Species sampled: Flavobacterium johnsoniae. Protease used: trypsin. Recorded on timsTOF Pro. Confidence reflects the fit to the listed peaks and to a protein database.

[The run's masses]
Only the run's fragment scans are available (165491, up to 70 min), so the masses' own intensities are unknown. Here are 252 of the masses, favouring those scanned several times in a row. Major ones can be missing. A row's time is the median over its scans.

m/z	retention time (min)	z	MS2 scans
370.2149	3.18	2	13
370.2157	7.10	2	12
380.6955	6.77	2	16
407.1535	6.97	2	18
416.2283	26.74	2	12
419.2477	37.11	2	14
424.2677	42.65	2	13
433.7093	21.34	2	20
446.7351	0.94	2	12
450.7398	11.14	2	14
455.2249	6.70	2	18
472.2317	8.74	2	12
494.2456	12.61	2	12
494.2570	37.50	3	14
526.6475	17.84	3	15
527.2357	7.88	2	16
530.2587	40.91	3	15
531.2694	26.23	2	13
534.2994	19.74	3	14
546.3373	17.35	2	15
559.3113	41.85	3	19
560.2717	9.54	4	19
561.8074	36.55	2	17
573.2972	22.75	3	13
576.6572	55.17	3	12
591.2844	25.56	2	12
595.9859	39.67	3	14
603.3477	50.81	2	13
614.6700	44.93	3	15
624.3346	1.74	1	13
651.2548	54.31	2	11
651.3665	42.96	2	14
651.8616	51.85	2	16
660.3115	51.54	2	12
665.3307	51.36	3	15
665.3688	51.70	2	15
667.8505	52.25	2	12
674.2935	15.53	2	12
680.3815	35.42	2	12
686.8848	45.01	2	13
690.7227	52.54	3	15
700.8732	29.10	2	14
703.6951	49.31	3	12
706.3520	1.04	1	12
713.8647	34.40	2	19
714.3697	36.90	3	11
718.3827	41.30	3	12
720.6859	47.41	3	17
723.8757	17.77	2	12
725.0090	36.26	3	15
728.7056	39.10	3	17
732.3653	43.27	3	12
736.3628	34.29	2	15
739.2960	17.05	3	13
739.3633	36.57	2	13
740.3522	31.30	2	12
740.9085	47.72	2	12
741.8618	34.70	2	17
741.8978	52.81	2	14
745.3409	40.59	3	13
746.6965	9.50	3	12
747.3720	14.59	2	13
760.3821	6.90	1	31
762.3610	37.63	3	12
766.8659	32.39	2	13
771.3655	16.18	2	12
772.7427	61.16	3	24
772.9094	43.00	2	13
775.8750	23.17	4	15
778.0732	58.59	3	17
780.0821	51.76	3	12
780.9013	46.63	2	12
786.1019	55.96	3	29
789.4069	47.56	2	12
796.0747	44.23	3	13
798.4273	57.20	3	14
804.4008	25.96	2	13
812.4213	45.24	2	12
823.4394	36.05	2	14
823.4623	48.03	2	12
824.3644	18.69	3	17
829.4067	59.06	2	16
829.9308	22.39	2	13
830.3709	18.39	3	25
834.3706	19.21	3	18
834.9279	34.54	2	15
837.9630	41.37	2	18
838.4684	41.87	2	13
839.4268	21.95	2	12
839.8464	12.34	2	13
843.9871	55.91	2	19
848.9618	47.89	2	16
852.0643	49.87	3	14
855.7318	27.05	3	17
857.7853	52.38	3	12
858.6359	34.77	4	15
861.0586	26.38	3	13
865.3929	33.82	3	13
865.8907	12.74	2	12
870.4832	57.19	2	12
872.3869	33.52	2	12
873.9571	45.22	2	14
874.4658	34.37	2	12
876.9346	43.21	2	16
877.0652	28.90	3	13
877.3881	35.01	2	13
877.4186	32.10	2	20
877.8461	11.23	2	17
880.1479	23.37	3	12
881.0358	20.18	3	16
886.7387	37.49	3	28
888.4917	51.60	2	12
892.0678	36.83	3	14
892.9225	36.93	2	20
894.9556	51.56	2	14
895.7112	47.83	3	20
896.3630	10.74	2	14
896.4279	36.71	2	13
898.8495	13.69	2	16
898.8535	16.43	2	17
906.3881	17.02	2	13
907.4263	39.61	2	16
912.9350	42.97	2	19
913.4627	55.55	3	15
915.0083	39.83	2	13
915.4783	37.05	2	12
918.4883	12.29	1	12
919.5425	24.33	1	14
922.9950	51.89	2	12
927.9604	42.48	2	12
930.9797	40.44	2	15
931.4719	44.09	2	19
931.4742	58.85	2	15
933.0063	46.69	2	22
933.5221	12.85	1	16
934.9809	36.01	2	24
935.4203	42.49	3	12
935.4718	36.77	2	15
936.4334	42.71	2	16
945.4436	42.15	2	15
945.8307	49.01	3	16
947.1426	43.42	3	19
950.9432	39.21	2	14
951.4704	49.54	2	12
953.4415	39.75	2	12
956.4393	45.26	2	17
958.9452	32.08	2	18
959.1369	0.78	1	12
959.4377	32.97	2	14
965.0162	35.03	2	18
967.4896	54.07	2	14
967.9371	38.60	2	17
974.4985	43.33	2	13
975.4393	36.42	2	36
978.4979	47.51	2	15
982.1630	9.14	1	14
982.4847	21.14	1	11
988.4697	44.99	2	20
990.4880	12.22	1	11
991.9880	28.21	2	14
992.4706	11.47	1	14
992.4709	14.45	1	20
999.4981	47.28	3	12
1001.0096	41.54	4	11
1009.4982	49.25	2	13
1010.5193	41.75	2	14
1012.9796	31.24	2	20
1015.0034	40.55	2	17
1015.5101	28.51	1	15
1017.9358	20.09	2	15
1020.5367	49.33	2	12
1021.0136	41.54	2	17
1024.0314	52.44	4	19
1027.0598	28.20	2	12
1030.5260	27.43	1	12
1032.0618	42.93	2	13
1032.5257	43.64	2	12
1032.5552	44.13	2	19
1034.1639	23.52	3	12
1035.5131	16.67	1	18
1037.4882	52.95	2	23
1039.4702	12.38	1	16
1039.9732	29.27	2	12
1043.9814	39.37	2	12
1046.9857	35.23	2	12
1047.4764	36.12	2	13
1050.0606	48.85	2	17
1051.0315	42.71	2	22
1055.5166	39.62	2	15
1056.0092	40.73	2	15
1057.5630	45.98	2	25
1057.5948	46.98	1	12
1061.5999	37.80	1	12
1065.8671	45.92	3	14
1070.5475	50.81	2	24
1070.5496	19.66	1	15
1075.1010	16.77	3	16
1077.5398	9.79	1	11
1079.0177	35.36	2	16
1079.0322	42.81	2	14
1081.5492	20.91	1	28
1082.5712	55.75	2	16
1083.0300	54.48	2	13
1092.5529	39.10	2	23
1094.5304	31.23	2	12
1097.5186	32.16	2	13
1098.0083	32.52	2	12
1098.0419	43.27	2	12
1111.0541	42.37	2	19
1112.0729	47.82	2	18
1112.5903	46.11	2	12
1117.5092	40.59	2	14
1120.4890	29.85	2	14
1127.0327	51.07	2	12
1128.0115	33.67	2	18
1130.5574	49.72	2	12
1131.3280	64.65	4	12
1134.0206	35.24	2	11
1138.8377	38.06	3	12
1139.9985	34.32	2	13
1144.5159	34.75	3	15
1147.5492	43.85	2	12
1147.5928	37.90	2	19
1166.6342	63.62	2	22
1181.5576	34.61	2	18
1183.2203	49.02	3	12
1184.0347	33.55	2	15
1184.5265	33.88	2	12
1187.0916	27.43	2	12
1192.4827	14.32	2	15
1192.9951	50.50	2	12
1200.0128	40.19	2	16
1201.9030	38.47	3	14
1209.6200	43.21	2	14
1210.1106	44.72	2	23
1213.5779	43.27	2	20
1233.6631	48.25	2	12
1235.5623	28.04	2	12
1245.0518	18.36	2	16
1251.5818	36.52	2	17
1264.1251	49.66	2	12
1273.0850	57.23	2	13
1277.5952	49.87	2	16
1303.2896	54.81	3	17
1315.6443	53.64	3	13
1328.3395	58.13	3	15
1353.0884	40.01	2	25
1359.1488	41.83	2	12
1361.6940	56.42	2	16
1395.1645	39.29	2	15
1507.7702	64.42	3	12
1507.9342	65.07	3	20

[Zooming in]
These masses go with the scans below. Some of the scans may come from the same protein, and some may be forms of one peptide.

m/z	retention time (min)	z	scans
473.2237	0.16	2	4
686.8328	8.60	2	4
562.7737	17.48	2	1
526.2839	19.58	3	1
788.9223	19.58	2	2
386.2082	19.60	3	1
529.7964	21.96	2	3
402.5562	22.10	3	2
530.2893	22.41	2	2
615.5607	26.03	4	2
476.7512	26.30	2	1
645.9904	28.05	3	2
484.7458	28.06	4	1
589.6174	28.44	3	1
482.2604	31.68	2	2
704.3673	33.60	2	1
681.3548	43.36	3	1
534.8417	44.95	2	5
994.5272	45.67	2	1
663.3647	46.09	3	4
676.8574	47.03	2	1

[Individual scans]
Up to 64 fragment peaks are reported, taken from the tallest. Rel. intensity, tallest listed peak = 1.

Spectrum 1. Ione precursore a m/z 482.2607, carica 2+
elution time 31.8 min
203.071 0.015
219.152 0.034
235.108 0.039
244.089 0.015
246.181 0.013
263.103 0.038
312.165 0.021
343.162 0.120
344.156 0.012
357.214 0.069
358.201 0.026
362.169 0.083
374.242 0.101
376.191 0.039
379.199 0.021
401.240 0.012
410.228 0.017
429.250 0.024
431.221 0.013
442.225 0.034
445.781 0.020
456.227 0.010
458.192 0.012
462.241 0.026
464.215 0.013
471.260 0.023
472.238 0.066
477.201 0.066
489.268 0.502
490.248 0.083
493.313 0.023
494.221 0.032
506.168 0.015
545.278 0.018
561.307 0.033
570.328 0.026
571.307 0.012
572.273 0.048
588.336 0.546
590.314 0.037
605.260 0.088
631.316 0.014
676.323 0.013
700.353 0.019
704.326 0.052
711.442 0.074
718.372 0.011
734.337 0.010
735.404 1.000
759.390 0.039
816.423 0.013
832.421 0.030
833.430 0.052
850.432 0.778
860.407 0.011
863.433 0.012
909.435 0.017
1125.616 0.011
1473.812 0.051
Peptide: LDFVDQVK
Probability: 0.99
From: S-adenosylmethionine synthase (metK, A5FJU1)
Peak labels: {"735.404": "y6", "850.432": "y7", "588.336": "y5", "489.268": "y4", "343.162": "internal VDQ", "374.242": "y3", "362.169": "internal DFV", "357.214": "y3-NH3", "477.201": "internal DFVD", "472.238": "y4-NH3", "572.273": "b5-H2O", "376.191": "b3", "235.108": "internal DF-CO", "263.103": "internal DF", "832.421": "y7-H2O", "570.328": "y5-H2O", "471.260": "y4-H2O", "246.181": "y2", "571.307": "y5-NH3", "718.372": "y6-NH3"}

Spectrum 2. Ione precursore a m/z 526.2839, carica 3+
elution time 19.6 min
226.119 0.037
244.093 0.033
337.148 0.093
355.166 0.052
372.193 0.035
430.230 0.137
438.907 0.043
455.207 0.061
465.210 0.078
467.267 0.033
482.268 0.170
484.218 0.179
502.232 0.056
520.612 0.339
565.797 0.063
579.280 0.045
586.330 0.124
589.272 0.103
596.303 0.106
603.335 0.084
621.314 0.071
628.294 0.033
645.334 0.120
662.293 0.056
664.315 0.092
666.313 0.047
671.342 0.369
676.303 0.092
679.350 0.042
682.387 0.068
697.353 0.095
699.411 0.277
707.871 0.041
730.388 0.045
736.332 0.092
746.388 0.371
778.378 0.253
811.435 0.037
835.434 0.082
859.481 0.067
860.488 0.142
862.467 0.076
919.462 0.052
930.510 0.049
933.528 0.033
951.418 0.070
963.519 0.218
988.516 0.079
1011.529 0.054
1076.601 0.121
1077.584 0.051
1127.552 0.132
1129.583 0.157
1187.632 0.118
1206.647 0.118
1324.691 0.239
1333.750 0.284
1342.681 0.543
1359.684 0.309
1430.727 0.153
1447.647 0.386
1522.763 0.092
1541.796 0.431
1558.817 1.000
Peptide: ENKEITYLRPDAK
Probability: 0.99
From: S-adenosylmethionine synthase (metK, A5FJU1)
Peak labels: {"1342.681": "b11-NH3", "671.342": "b11-H2O++", "520.612": "precursor-NH3+++", "1359.684": "b11", "1333.750": "y11", "699.411": "y6", "963.519": "y8", "482.268": "y8++", "1129.583": "b9-H2O", "1430.727": "b12", "430.230": "y4", "586.330": "y5", "1076.601": "y9", "1187.632": "y10-H2O", "596.303": "b5-H2O", "697.353": "b6-H2O", "603.335": "y10++", "862.467": "y7", "682.387": "y6-NH3", "565.797": "b9-NH3++", "355.166": "b3-NH3", "372.193": "b3", "244.093": "b2"}

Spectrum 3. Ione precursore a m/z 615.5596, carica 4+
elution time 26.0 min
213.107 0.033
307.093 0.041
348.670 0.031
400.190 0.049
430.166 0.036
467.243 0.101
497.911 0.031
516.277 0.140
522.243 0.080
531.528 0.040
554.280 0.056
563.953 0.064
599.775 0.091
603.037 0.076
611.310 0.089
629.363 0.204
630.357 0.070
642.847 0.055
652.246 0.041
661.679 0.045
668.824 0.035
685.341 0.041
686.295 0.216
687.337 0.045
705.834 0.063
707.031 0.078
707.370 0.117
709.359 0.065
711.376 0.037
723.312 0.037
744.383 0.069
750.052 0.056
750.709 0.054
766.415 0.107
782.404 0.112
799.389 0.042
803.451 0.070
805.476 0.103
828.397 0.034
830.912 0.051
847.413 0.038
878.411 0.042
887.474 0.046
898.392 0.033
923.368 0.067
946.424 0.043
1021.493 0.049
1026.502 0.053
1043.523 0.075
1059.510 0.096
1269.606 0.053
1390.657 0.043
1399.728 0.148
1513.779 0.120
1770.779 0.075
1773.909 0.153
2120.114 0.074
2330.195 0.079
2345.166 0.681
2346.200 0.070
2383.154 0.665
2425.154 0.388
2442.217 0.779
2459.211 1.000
Peptide: NPEHAHLFNDKINYHINPTGK
Probability: 0.99
From: S-adenosylmethionine synthase (metK, A5FJU1)
Peak labels: {"2459.211": "precursor", "2345.166": "y20", "686.295": "b6", "629.363": "y6", "1773.909": "y15", "1399.728": "y12", "516.277": "y5", "1513.779": "y13", "707.370": "y18+++ isotope", "782.404": "y20+++", "766.415": "y7", "467.243": "y12+++", "611.310": "precursor-NH3++++", "522.243": "b9-NH3++", "707.031": "y18+++", "1043.523": "y9", "750.052": "y19+++", "554.280": "y14+++", "642.847": "y11++", "1026.502": "y9-NH3", "830.912": "y14++", "400.190": "b7++", "887.474": "y15++", "799.389": "b7", "685.341": "internal PEHAHL", "847.413": "b14++"}

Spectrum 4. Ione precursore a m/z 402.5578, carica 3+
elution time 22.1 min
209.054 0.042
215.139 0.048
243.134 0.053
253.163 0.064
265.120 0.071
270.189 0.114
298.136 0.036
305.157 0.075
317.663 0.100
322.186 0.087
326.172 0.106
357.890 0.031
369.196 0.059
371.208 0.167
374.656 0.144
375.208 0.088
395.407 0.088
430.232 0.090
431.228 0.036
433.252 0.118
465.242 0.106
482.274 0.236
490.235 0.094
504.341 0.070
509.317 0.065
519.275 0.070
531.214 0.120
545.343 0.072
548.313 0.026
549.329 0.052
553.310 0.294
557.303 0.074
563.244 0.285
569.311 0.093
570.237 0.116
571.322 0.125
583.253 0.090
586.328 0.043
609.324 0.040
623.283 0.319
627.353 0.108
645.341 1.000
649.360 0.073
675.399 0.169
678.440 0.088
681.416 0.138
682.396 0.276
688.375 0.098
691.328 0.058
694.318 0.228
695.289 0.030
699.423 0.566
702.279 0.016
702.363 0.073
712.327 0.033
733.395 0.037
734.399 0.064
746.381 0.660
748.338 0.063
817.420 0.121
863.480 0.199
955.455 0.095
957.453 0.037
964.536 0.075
Against scan 2, this peptide measures about 371.18 Da lighter. Recurring here: scan 2's y4, y5, y6 and y8++.
Peptide: EITYLRPDAK
Probability: 0.90
From: S-adenosylmethionine synthase (metK, A5FJU1)
Peak labels: {"699.423": "y6", "682.396": "y6-NH3", "482.274": "y8++", "681.416": "y6-H2O", "326.172": "b3-H2O", "569.311": "y5-NH3", "430.232": "y4", "243.134": "b2", "215.139": "a2", "586.328": "y5"}

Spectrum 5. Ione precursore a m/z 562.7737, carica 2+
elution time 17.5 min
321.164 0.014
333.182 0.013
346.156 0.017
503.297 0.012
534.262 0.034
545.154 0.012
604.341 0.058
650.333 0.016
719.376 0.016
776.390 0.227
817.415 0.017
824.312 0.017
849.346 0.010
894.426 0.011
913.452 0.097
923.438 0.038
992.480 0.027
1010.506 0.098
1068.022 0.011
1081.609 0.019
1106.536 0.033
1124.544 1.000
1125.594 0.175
Peptide: GGPHGDTGLTGR
Probability: 0.99
From: S-adenosylmethionine synthase (metK, A5FJU1)
Peak labels: {"1124.544": "precursor", "776.390": "y8", "1010.506": "y10", "913.452": "y9", "604.341": "y6", "534.262": "y11++", "992.480": "y10-H2O", "719.376": "y7", "333.182": "y3", "503.297": "y5"}

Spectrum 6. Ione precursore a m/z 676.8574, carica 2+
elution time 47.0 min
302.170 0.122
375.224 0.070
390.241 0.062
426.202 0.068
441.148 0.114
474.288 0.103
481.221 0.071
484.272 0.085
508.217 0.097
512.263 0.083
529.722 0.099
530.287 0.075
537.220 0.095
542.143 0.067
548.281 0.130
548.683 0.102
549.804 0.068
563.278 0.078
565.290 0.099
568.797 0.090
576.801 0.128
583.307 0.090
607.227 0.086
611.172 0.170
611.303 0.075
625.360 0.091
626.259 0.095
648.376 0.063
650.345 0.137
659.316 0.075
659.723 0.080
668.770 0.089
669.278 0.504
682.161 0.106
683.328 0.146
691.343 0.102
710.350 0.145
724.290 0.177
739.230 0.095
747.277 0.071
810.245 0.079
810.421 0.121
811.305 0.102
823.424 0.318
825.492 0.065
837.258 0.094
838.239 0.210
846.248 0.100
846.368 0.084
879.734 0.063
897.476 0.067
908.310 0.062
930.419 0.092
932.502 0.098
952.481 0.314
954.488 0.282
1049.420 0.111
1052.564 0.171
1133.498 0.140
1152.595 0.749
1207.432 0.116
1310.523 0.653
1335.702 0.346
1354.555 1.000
Peptide: TVTVELFTWEK
Probability: 0.99
From: S-adenosylmethionine synthase (metK, A5FJU1)
Peak labels: {"1152.595": "y9", "823.424": "y6", "952.481": "y7", "710.350": "y5", "576.801": "y9++", "302.170": "b3", "625.360": "b6-H2O", "512.263": "b5-H2O", "563.278": "y4", "530.287": "b5"}

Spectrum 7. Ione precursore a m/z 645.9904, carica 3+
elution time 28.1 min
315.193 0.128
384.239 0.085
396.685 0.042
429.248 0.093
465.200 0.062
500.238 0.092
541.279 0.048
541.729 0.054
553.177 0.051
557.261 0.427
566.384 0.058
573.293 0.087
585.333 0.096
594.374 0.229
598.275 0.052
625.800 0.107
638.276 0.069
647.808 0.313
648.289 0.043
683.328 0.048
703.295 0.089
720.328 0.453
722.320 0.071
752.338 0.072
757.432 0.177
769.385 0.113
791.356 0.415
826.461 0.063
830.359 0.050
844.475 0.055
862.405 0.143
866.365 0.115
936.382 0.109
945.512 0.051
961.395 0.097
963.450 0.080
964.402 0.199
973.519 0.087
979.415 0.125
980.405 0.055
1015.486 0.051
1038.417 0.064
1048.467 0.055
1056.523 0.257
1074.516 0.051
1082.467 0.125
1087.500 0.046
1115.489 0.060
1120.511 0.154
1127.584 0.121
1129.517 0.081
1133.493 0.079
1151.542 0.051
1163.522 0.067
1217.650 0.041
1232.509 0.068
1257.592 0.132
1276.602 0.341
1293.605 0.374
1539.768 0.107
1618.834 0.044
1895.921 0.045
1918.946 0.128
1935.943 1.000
Peptide: LRNPIYSETAAYGHMGR
Probability: 0.99
From: S-adenosylmethionine synthase (metK, A5FJU1)
Peak labels: {"720.328": "y6", "557.261": "y5", "791.356": "y7", "594.374": "b5", "757.432": "b6", "862.405": "y8", "1127.584": "b10-H2O", "500.238": "y4", "703.295": "y6-NH3", "973.519": "b8", "573.293": "b10++", "384.239": "b3", "963.450": "y9", "826.461": "b7-H2O", "844.475": "b7", "945.512": "a8"}

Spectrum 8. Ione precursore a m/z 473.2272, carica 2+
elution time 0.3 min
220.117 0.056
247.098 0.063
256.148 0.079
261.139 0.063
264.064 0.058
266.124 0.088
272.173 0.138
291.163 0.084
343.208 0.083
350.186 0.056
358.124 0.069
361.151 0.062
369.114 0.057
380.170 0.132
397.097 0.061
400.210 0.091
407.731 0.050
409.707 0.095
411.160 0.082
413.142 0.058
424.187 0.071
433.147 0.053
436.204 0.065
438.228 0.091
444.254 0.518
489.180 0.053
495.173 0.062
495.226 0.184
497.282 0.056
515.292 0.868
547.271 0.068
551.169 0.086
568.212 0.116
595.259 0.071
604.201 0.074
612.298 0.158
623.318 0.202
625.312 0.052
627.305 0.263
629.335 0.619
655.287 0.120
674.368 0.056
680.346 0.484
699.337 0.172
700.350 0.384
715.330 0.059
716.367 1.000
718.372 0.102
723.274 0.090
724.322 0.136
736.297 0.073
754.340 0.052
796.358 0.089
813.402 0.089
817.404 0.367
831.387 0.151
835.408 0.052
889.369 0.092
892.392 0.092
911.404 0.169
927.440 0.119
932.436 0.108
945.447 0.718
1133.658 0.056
Peptide: GAHGGGAFSGK
Probability: 0.99
From: S-adenosylmethionine synthase (metK, A5FJU1)
Peak labels: {"680.346": "y8", "817.404": "y9", "627.305": "a8", "623.318": "y7", "724.322": "b9-H2O", "380.170": "b5", "655.287": "b8", "438.228": "y4", "266.124": "b3", "291.163": "y3", "436.204": "y10-NH3++"}
Apparently also in the isolation window: NNSNATAPR/2 at m/z 472.73, with y2 272.173, y3 343.208, y4 444.254, y5 515.292, y6 629.335, y7 716.367

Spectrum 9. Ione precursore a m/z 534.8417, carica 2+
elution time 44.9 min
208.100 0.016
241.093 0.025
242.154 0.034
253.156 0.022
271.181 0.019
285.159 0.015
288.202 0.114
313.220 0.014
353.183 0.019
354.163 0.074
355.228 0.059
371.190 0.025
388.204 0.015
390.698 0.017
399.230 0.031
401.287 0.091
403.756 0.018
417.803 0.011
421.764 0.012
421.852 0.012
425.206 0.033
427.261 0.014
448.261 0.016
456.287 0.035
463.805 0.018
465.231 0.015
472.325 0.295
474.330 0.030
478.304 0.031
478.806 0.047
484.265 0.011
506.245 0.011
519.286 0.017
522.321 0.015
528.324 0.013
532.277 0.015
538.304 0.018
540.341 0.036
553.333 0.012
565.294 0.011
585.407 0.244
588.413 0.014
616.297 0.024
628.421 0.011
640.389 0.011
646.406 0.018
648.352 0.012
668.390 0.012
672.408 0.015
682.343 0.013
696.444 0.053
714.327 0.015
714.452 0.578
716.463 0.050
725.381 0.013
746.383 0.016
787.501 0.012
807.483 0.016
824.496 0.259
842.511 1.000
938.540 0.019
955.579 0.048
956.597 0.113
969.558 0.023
Peptide: LLQELAILR
Probability: 0.99
From: S-adenosylmethionine synthase (metK, A5FJU1)
Peak labels: {"842.511": "y7", "714.452": "y6", "472.325": "y4", "824.496": "y7-H2O", "585.407": "y5", "288.202": "y2", "401.287": "y3", "355.228": "b3", "696.444": "y6-H2O", "955.579": "y8", "478.304": "y8++", "371.190": "internal LQE", "353.183": "internal LQE-H2O", "271.181": "y2-NH3", "421.764": "y7++", "668.390": "b6"}

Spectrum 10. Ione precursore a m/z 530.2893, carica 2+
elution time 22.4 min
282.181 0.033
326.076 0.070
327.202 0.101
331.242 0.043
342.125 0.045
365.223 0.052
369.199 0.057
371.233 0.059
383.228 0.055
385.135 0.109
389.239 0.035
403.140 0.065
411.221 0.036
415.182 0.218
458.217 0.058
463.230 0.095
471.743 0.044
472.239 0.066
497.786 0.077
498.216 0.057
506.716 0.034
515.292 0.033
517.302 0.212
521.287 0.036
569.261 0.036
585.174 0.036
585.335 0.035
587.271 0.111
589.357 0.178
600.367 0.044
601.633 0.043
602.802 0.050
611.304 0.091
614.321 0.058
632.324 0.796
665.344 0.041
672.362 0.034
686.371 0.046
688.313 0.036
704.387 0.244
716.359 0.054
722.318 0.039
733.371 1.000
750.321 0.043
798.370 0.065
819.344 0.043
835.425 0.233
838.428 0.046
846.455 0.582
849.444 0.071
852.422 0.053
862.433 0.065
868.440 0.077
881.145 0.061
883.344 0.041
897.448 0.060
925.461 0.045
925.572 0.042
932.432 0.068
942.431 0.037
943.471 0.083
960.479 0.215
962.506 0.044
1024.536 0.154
Peptide: VNLTN[Deamidated]GEIAK
Probability: 0.70
From: S-adenosylmethionine synthase (metK, A5FJU1), if the peptide is right
Peak labels: {"733.371": "y7", "632.324": "y6", "846.455": "y8", "415.182": "internal N[Deamidated]GEI", "517.302": "y5", "327.202": "b3", "943.471": "y9-NH3", "472.239": "y9-NH3++", "471.743": "y9-H2O++", "521.287": "precursor-H2O++", "411.221": "b4-NH3"}

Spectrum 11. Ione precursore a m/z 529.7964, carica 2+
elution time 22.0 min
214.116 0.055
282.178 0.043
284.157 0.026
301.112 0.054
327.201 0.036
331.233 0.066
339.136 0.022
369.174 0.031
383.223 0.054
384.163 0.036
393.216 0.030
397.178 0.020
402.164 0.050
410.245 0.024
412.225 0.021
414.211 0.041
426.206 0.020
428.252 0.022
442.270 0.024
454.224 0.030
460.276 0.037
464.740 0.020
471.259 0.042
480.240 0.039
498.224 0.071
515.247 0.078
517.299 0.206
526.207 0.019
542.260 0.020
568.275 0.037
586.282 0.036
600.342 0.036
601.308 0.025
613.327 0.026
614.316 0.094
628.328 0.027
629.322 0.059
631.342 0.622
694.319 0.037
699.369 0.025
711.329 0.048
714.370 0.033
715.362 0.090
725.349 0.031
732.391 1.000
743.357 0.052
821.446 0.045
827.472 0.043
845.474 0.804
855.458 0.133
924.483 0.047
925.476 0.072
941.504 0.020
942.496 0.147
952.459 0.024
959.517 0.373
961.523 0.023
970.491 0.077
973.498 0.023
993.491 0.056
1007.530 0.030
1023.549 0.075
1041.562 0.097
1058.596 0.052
Peptide: VNLTNGEIAK
Probability: 0.99
From: S-adenosylmethionine synthase (metK, A5FJU1)
Peak labels: {"732.391": "y7", "845.474": "y8", "631.342": "y6", "959.517": "y9", "517.299": "y5", "942.496": "y9-NH3", "614.316": "y6-NH3", "715.362": "y7-NH3", "331.233": "y3", "214.116": "b2", "301.112": "internal NGE", "402.164": "internal TNGE", "711.329": "b7-NH3", "827.472": "y8-H2O", "471.259": "y9-H2O++", "460.276": "y4", "327.201": "b3", "714.370": "y7-H2O", "613.327": "y6-H2O", "410.245": "b4-H2O", "442.270": "y4-H2O", "428.252": "b4", "941.504": "y9-H2O"}

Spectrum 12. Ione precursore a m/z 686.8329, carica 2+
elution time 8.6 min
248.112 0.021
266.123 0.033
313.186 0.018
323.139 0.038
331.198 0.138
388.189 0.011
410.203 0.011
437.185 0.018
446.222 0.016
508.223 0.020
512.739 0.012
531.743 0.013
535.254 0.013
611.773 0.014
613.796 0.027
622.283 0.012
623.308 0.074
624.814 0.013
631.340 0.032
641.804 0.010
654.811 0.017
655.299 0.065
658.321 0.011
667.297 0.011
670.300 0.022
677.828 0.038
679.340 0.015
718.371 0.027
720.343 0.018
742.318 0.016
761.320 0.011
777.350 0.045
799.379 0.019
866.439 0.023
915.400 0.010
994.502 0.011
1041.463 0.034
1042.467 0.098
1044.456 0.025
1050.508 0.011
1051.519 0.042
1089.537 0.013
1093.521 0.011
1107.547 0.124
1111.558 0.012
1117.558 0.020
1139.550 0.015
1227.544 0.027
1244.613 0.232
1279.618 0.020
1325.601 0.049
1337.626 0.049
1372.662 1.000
Relative to scan 8, the neutral mass is about 427.21 Da heavier. Recurring here: scan 8's b3 and b8. Moved by the same mass: that scan's y3 to 718.371 (y7 here), y7 to 1050.508 (y11 here), y8 to 1107.547 (y12 here), y9 to 1244.613 (y13 here).
Peptide: GAHGGGAFSGKDPSK
Probability: 0.99
From: S-adenosylmethionine synthase (metK, A5FJU1)
Peak labels: {"1372.662": "precursor", "1244.613": "y13", "331.198": "y3", "1107.547": "y12", "1042.467": "b12", "655.299": "b8", "677.828": "precursor-H2O++", "266.123": "b3", "631.340": "y6", "613.796": "y13-H2O++", "718.371": "y7", "248.112": "b3-H2O", "508.223": "b7", "437.185": "b6", "313.186": "y3-H2O", "446.222": "y4", "742.318": "b9", "1089.537": "y12-H2O", "512.739": "b12-H2O++", "658.321": "y14++", "1050.508": "y11"}

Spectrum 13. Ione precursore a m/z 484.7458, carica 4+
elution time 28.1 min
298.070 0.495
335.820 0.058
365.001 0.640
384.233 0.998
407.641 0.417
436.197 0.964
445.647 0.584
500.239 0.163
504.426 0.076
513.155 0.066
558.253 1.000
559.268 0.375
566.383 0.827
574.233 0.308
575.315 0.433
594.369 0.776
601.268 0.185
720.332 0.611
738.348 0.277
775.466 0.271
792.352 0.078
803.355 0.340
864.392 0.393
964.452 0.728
The same neutral mass as scan 7, at another charge and at about the same time. The peaks in common include scan 7's b3, b5, y4 and y6.
Peptide: LRNPIYSETAAYGHMGR
Probability: 0.90
From: S-adenosylmethionine synthase (metK, A5FJU1)
Peak labels: {"384.233": "b3", "594.369": "b5", "720.332": "y6", "500.239": "y4"}

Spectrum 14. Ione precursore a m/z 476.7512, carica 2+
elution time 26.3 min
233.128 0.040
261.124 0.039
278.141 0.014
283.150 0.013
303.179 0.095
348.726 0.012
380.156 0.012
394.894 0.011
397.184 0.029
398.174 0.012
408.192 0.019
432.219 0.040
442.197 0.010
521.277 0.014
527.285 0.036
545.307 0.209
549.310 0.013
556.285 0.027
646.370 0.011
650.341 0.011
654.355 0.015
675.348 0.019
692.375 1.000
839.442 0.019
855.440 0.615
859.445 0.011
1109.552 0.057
Peptide: PYFIEQR
Probability: 0.99
From: S-adenosylmethionine synthase (metK, A5FJU1)
Peak labels: {"692.375": "y5", "855.440": "y6", "545.307": "y4", "303.179": "y2", "432.219": "y3", "233.128": "a2", "261.124": "b2", "675.348": "y5-NH3", "408.192": "b3", "521.277": "b4"}

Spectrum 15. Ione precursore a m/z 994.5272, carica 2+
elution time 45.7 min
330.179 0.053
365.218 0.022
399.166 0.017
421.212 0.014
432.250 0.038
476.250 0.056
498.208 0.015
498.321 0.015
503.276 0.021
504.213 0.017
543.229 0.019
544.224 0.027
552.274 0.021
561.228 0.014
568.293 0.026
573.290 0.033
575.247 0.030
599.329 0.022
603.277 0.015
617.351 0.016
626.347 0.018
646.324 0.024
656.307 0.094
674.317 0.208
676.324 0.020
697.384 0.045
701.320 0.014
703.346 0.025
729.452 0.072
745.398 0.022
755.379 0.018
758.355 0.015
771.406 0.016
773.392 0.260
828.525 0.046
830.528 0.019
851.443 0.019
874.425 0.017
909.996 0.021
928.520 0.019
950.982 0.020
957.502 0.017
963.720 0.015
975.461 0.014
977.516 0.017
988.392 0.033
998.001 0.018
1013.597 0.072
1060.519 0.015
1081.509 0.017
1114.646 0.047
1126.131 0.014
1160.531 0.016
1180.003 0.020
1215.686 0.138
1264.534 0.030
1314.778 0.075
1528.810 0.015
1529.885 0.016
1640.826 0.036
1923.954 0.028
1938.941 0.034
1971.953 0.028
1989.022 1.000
Peptide: VAC[Carbamidomethyl]ETLVTTGQVILAGEVK
Probability: 0.90
From: S-adenosylmethionine synthase (metK, A5FJU1)
Peak labels: {"773.392": "b7", "674.317": "b6", "1215.686": "y12", "656.307": "b6-H2O", "1314.778": "y13", "729.452": "y7", "1013.597": "y10", "1114.646": "y11", "828.525": "y8", "432.250": "y4", "646.324": "a6", "599.329": "y6-NH3", "503.276": "y5", "543.229": "b5-H2O", "755.379": "b7-H2O", "504.213": "internal C[Carbamidomethyl]ETL", "874.425": "b8", "561.228": "b5"}

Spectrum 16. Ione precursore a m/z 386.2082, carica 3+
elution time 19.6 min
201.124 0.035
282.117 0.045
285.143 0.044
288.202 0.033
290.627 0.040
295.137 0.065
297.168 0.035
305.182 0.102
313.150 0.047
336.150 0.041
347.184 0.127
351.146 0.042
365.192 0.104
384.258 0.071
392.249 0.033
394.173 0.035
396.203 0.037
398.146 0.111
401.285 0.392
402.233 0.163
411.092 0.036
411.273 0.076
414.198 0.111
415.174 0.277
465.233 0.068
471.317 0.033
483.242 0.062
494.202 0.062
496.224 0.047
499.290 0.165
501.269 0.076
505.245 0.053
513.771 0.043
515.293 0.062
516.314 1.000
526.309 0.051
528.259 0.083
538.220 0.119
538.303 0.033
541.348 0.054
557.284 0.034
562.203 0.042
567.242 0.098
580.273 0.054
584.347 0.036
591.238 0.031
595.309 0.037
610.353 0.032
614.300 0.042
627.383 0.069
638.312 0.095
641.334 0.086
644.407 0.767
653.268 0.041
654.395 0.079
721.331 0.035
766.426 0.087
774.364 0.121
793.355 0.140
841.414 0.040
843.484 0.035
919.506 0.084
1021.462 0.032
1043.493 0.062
Peptide: INYHINPTGK
Probability: 0.90
From: S-adenosylmethionine synthase (metK, A5FJU1)
Peak labels: {"402.233": "y4", "305.182": "y3", "766.426": "y7", "641.334": "b5", "528.259": "b4"}

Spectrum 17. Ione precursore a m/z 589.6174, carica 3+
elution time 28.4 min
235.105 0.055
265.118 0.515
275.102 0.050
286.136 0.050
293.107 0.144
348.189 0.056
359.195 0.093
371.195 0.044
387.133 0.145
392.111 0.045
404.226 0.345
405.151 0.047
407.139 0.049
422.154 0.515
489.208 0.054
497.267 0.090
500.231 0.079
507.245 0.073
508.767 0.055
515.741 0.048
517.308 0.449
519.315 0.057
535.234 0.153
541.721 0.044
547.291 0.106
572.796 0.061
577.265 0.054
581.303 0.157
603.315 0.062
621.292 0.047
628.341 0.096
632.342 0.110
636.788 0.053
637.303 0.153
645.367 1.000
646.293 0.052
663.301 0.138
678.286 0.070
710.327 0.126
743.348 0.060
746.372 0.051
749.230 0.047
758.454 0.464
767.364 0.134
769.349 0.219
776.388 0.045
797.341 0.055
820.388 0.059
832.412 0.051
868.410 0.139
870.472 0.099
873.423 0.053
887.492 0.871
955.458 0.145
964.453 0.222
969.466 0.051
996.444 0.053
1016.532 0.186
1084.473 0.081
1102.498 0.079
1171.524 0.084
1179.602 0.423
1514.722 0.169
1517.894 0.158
Peptide: AYLFTSESVSEGHPDK
Probability: 0.90
From: S-adenosylmethionine synthase (metK, A5FJU1)
Peak labels: {"769.349": "y7", "1514.722": "y14-H2O", "955.458": "y9", "868.410": "y8", "710.327": "y13++", "359.195": "y3", "1171.524": "y11", "1084.473": "y10", "348.189": "b3", "235.105": "b2", "577.265": "y11-H2O++", "636.788": "y12++"}
Apparently also in the isolation window: YEELQITAGR/2 at m/z 590.30, with y4 404.226, b3 422.154, y5 517.308, y6 645.367, b5 663.301, y7 758.454, b6 776.388, y8 887.492, y9 1016.532

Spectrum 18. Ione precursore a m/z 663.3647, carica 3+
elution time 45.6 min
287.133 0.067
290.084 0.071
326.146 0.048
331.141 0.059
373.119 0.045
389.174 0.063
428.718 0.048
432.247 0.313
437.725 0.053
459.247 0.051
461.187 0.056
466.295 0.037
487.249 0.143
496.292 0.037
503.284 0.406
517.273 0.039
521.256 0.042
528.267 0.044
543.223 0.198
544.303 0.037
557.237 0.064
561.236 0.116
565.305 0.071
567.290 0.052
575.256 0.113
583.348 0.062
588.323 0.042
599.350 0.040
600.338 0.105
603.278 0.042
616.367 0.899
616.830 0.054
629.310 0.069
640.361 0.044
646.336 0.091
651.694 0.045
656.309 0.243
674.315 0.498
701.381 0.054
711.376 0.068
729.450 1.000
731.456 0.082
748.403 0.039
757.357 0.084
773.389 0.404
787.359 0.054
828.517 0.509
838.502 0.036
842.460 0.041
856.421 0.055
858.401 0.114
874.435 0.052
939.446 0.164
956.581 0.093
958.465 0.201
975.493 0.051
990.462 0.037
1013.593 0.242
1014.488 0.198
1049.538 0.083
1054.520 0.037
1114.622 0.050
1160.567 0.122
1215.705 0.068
The same neutral mass as scan 15, at another charge and at about the same time. Recurring here: that scan's b7, b8, y4, y5, y7, y8, y10 and y12.
Peptide: VAC[Carbamidomethyl]ETLVTTGQVILAGEVK
Probability: 0.99
From: S-adenosylmethionine synthase (metK, A5FJU1)
Peak labels: {"729.450": "y7", "616.367": "y6", "828.517": "y8", "674.315": "b6", "503.284": "y5", "773.389": "b7", "432.247": "y4", "656.309": "b6-H2O", "1013.593": "y10", "543.223": "b5-H2O", "1014.488": "b10-H2O", "1160.567": "b11", "561.236": "b5", "956.581": "y9", "290.084": "internal C[Carbamidomethyl]E", "1215.705": "y12", "331.141": "b3", "856.421": "b8-H2O", "874.435": "b8", "975.493": "b9", "599.350": "y6-NH3"}

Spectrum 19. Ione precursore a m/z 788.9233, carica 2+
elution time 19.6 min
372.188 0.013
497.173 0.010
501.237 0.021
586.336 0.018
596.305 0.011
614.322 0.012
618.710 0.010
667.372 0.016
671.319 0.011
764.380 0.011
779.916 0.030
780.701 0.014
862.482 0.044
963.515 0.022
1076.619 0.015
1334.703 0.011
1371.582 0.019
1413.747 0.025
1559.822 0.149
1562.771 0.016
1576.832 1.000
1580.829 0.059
The same neutral mass as scan 2, at another charge and at about the same time. Shared peaks include scan 2's b3, y5, y7, y8 and y9.
Peptide: ENKEITYLRPDAK
Probability: 0.90
From: S-adenosylmethionine synthase (metK, A5FJU1)
Peak labels: {"862.482": "y7", "779.916": "precursor-H2O++", "963.515": "y8", "501.237": "b4", "586.336": "y5", "667.372": "y11++", "1076.619": "y9", "372.188": "b3", "614.322": "b5", "596.305": "b5-H2O"}

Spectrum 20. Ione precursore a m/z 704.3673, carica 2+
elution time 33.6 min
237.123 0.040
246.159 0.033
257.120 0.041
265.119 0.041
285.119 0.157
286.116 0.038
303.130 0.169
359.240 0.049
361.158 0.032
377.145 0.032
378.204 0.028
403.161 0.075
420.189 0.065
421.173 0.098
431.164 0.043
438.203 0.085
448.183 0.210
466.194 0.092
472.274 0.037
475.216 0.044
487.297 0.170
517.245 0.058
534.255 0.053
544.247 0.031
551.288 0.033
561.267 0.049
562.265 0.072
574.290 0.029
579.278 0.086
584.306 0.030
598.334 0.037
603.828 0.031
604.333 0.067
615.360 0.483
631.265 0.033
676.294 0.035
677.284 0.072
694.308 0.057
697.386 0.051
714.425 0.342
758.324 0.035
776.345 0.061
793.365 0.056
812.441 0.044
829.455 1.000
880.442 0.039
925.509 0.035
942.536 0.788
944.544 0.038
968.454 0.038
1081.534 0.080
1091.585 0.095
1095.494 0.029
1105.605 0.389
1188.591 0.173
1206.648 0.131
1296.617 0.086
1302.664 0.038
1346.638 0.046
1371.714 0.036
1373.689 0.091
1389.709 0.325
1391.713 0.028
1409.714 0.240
Peptide: SNTYLDVQQIAR
Probability: 0.99
From: S-adenosylmethionine synthase (metK, A5FJU1)
Peak labels: {"829.455": "y7", "942.536": "y8", "615.360": "y5", "1105.605": "y9", "714.425": "y6", "448.183": "b4-H2O", "487.297": "y4", "303.130": "b3", "285.119": "b3-H2O", "1206.648": "y10", "466.194": "b4", "579.278": "b5", "677.284": "b6-NH3", "776.345": "b7-NH3", "694.308": "b6", "793.365": "b7", "359.240": "y3", "561.267": "b5-H2O", "265.119": "internal TY", "237.123": "internal TY-CO", "598.334": "y5-NH3", "925.509": "y8-NH3", "676.294": "b6-H2O", "246.159": "y2", "603.828": "y10++", "378.204": "internal TYL"}

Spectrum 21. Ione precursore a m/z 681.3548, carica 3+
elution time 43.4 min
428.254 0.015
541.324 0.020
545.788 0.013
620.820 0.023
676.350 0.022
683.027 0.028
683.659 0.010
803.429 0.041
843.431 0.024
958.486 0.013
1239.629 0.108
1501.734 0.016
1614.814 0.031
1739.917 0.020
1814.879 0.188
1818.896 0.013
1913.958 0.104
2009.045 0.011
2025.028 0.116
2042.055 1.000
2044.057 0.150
Peptide: KVEAIFDMRPYFIEQR
Probability: 0.99
From: S-adenosylmethionine synthase (metK, A5FJU1)
Peak labels: {"2042.055": "precursor", "1814.879": "y14", "1239.629": "y9", "1913.958": "y15", "803.429": "b7", "1614.814": "y12", "843.431": "y13++", "541.324": "b5", "1739.917": "b14", "1501.734": "y11", "428.254": "b4", "545.788": "b9++"}

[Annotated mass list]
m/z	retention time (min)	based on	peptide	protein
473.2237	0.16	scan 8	GAHGGGAFSGK	metK
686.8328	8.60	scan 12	GAHGGGAFSGKDPSK	metK
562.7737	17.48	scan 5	GGPHGDTGLTGR	metK
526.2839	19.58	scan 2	ENKEITYLRPDAK	metK
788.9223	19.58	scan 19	ENKEITYLRPDAK	metK
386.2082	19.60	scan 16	INYHINPTGK	metK
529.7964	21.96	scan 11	VNLTNGEIAK	metK
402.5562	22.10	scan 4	EITYLRPDAK	metK
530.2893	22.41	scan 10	VNLTN[Deamidated]GEIAK (uncertain)	metK, if the peptide is right
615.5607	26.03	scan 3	NPEHAHLFNDKINYHINPTGK	metK
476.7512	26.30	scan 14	PYFIEQR	metK
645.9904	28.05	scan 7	LRNPIYSETAAYGHMGR	metK
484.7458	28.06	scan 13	LRNPIYSETAAYGHMGR	metK
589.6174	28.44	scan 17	AYLFTSESVSEGHPDK	metK
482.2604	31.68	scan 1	LDFVDQVK	metK
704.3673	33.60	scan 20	SNTYLDVQQIAR	metK
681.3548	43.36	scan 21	KVEAIFDMRPYFIEQR	metK
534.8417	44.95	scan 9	LLQELAILR	metK
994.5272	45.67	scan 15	VAC[Carbamidomethyl]ETLVTTGQVILAGEVK	metK
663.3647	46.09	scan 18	VAC[Carbamidomethyl]ETLVTTGQVILAGEVK	metK
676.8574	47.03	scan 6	TVTVELFTWEK	metK

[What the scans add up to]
- Scans 1, 2, 3, 4, 5, 6, 7, 8, 9, 11, 12, 13, 14, 15, 16, 17, 18, 19, 20 and 21: 17 peptides of S-adenosylmethionine synthase (metK, A5FJU1). These scans cover residues 2-17, 39-69, 144-152, 154-166, 220-240, 244-255, 266-280, 331-356, 359-375 and 393-411 of its 416 residues. Scan 10 may belong here too.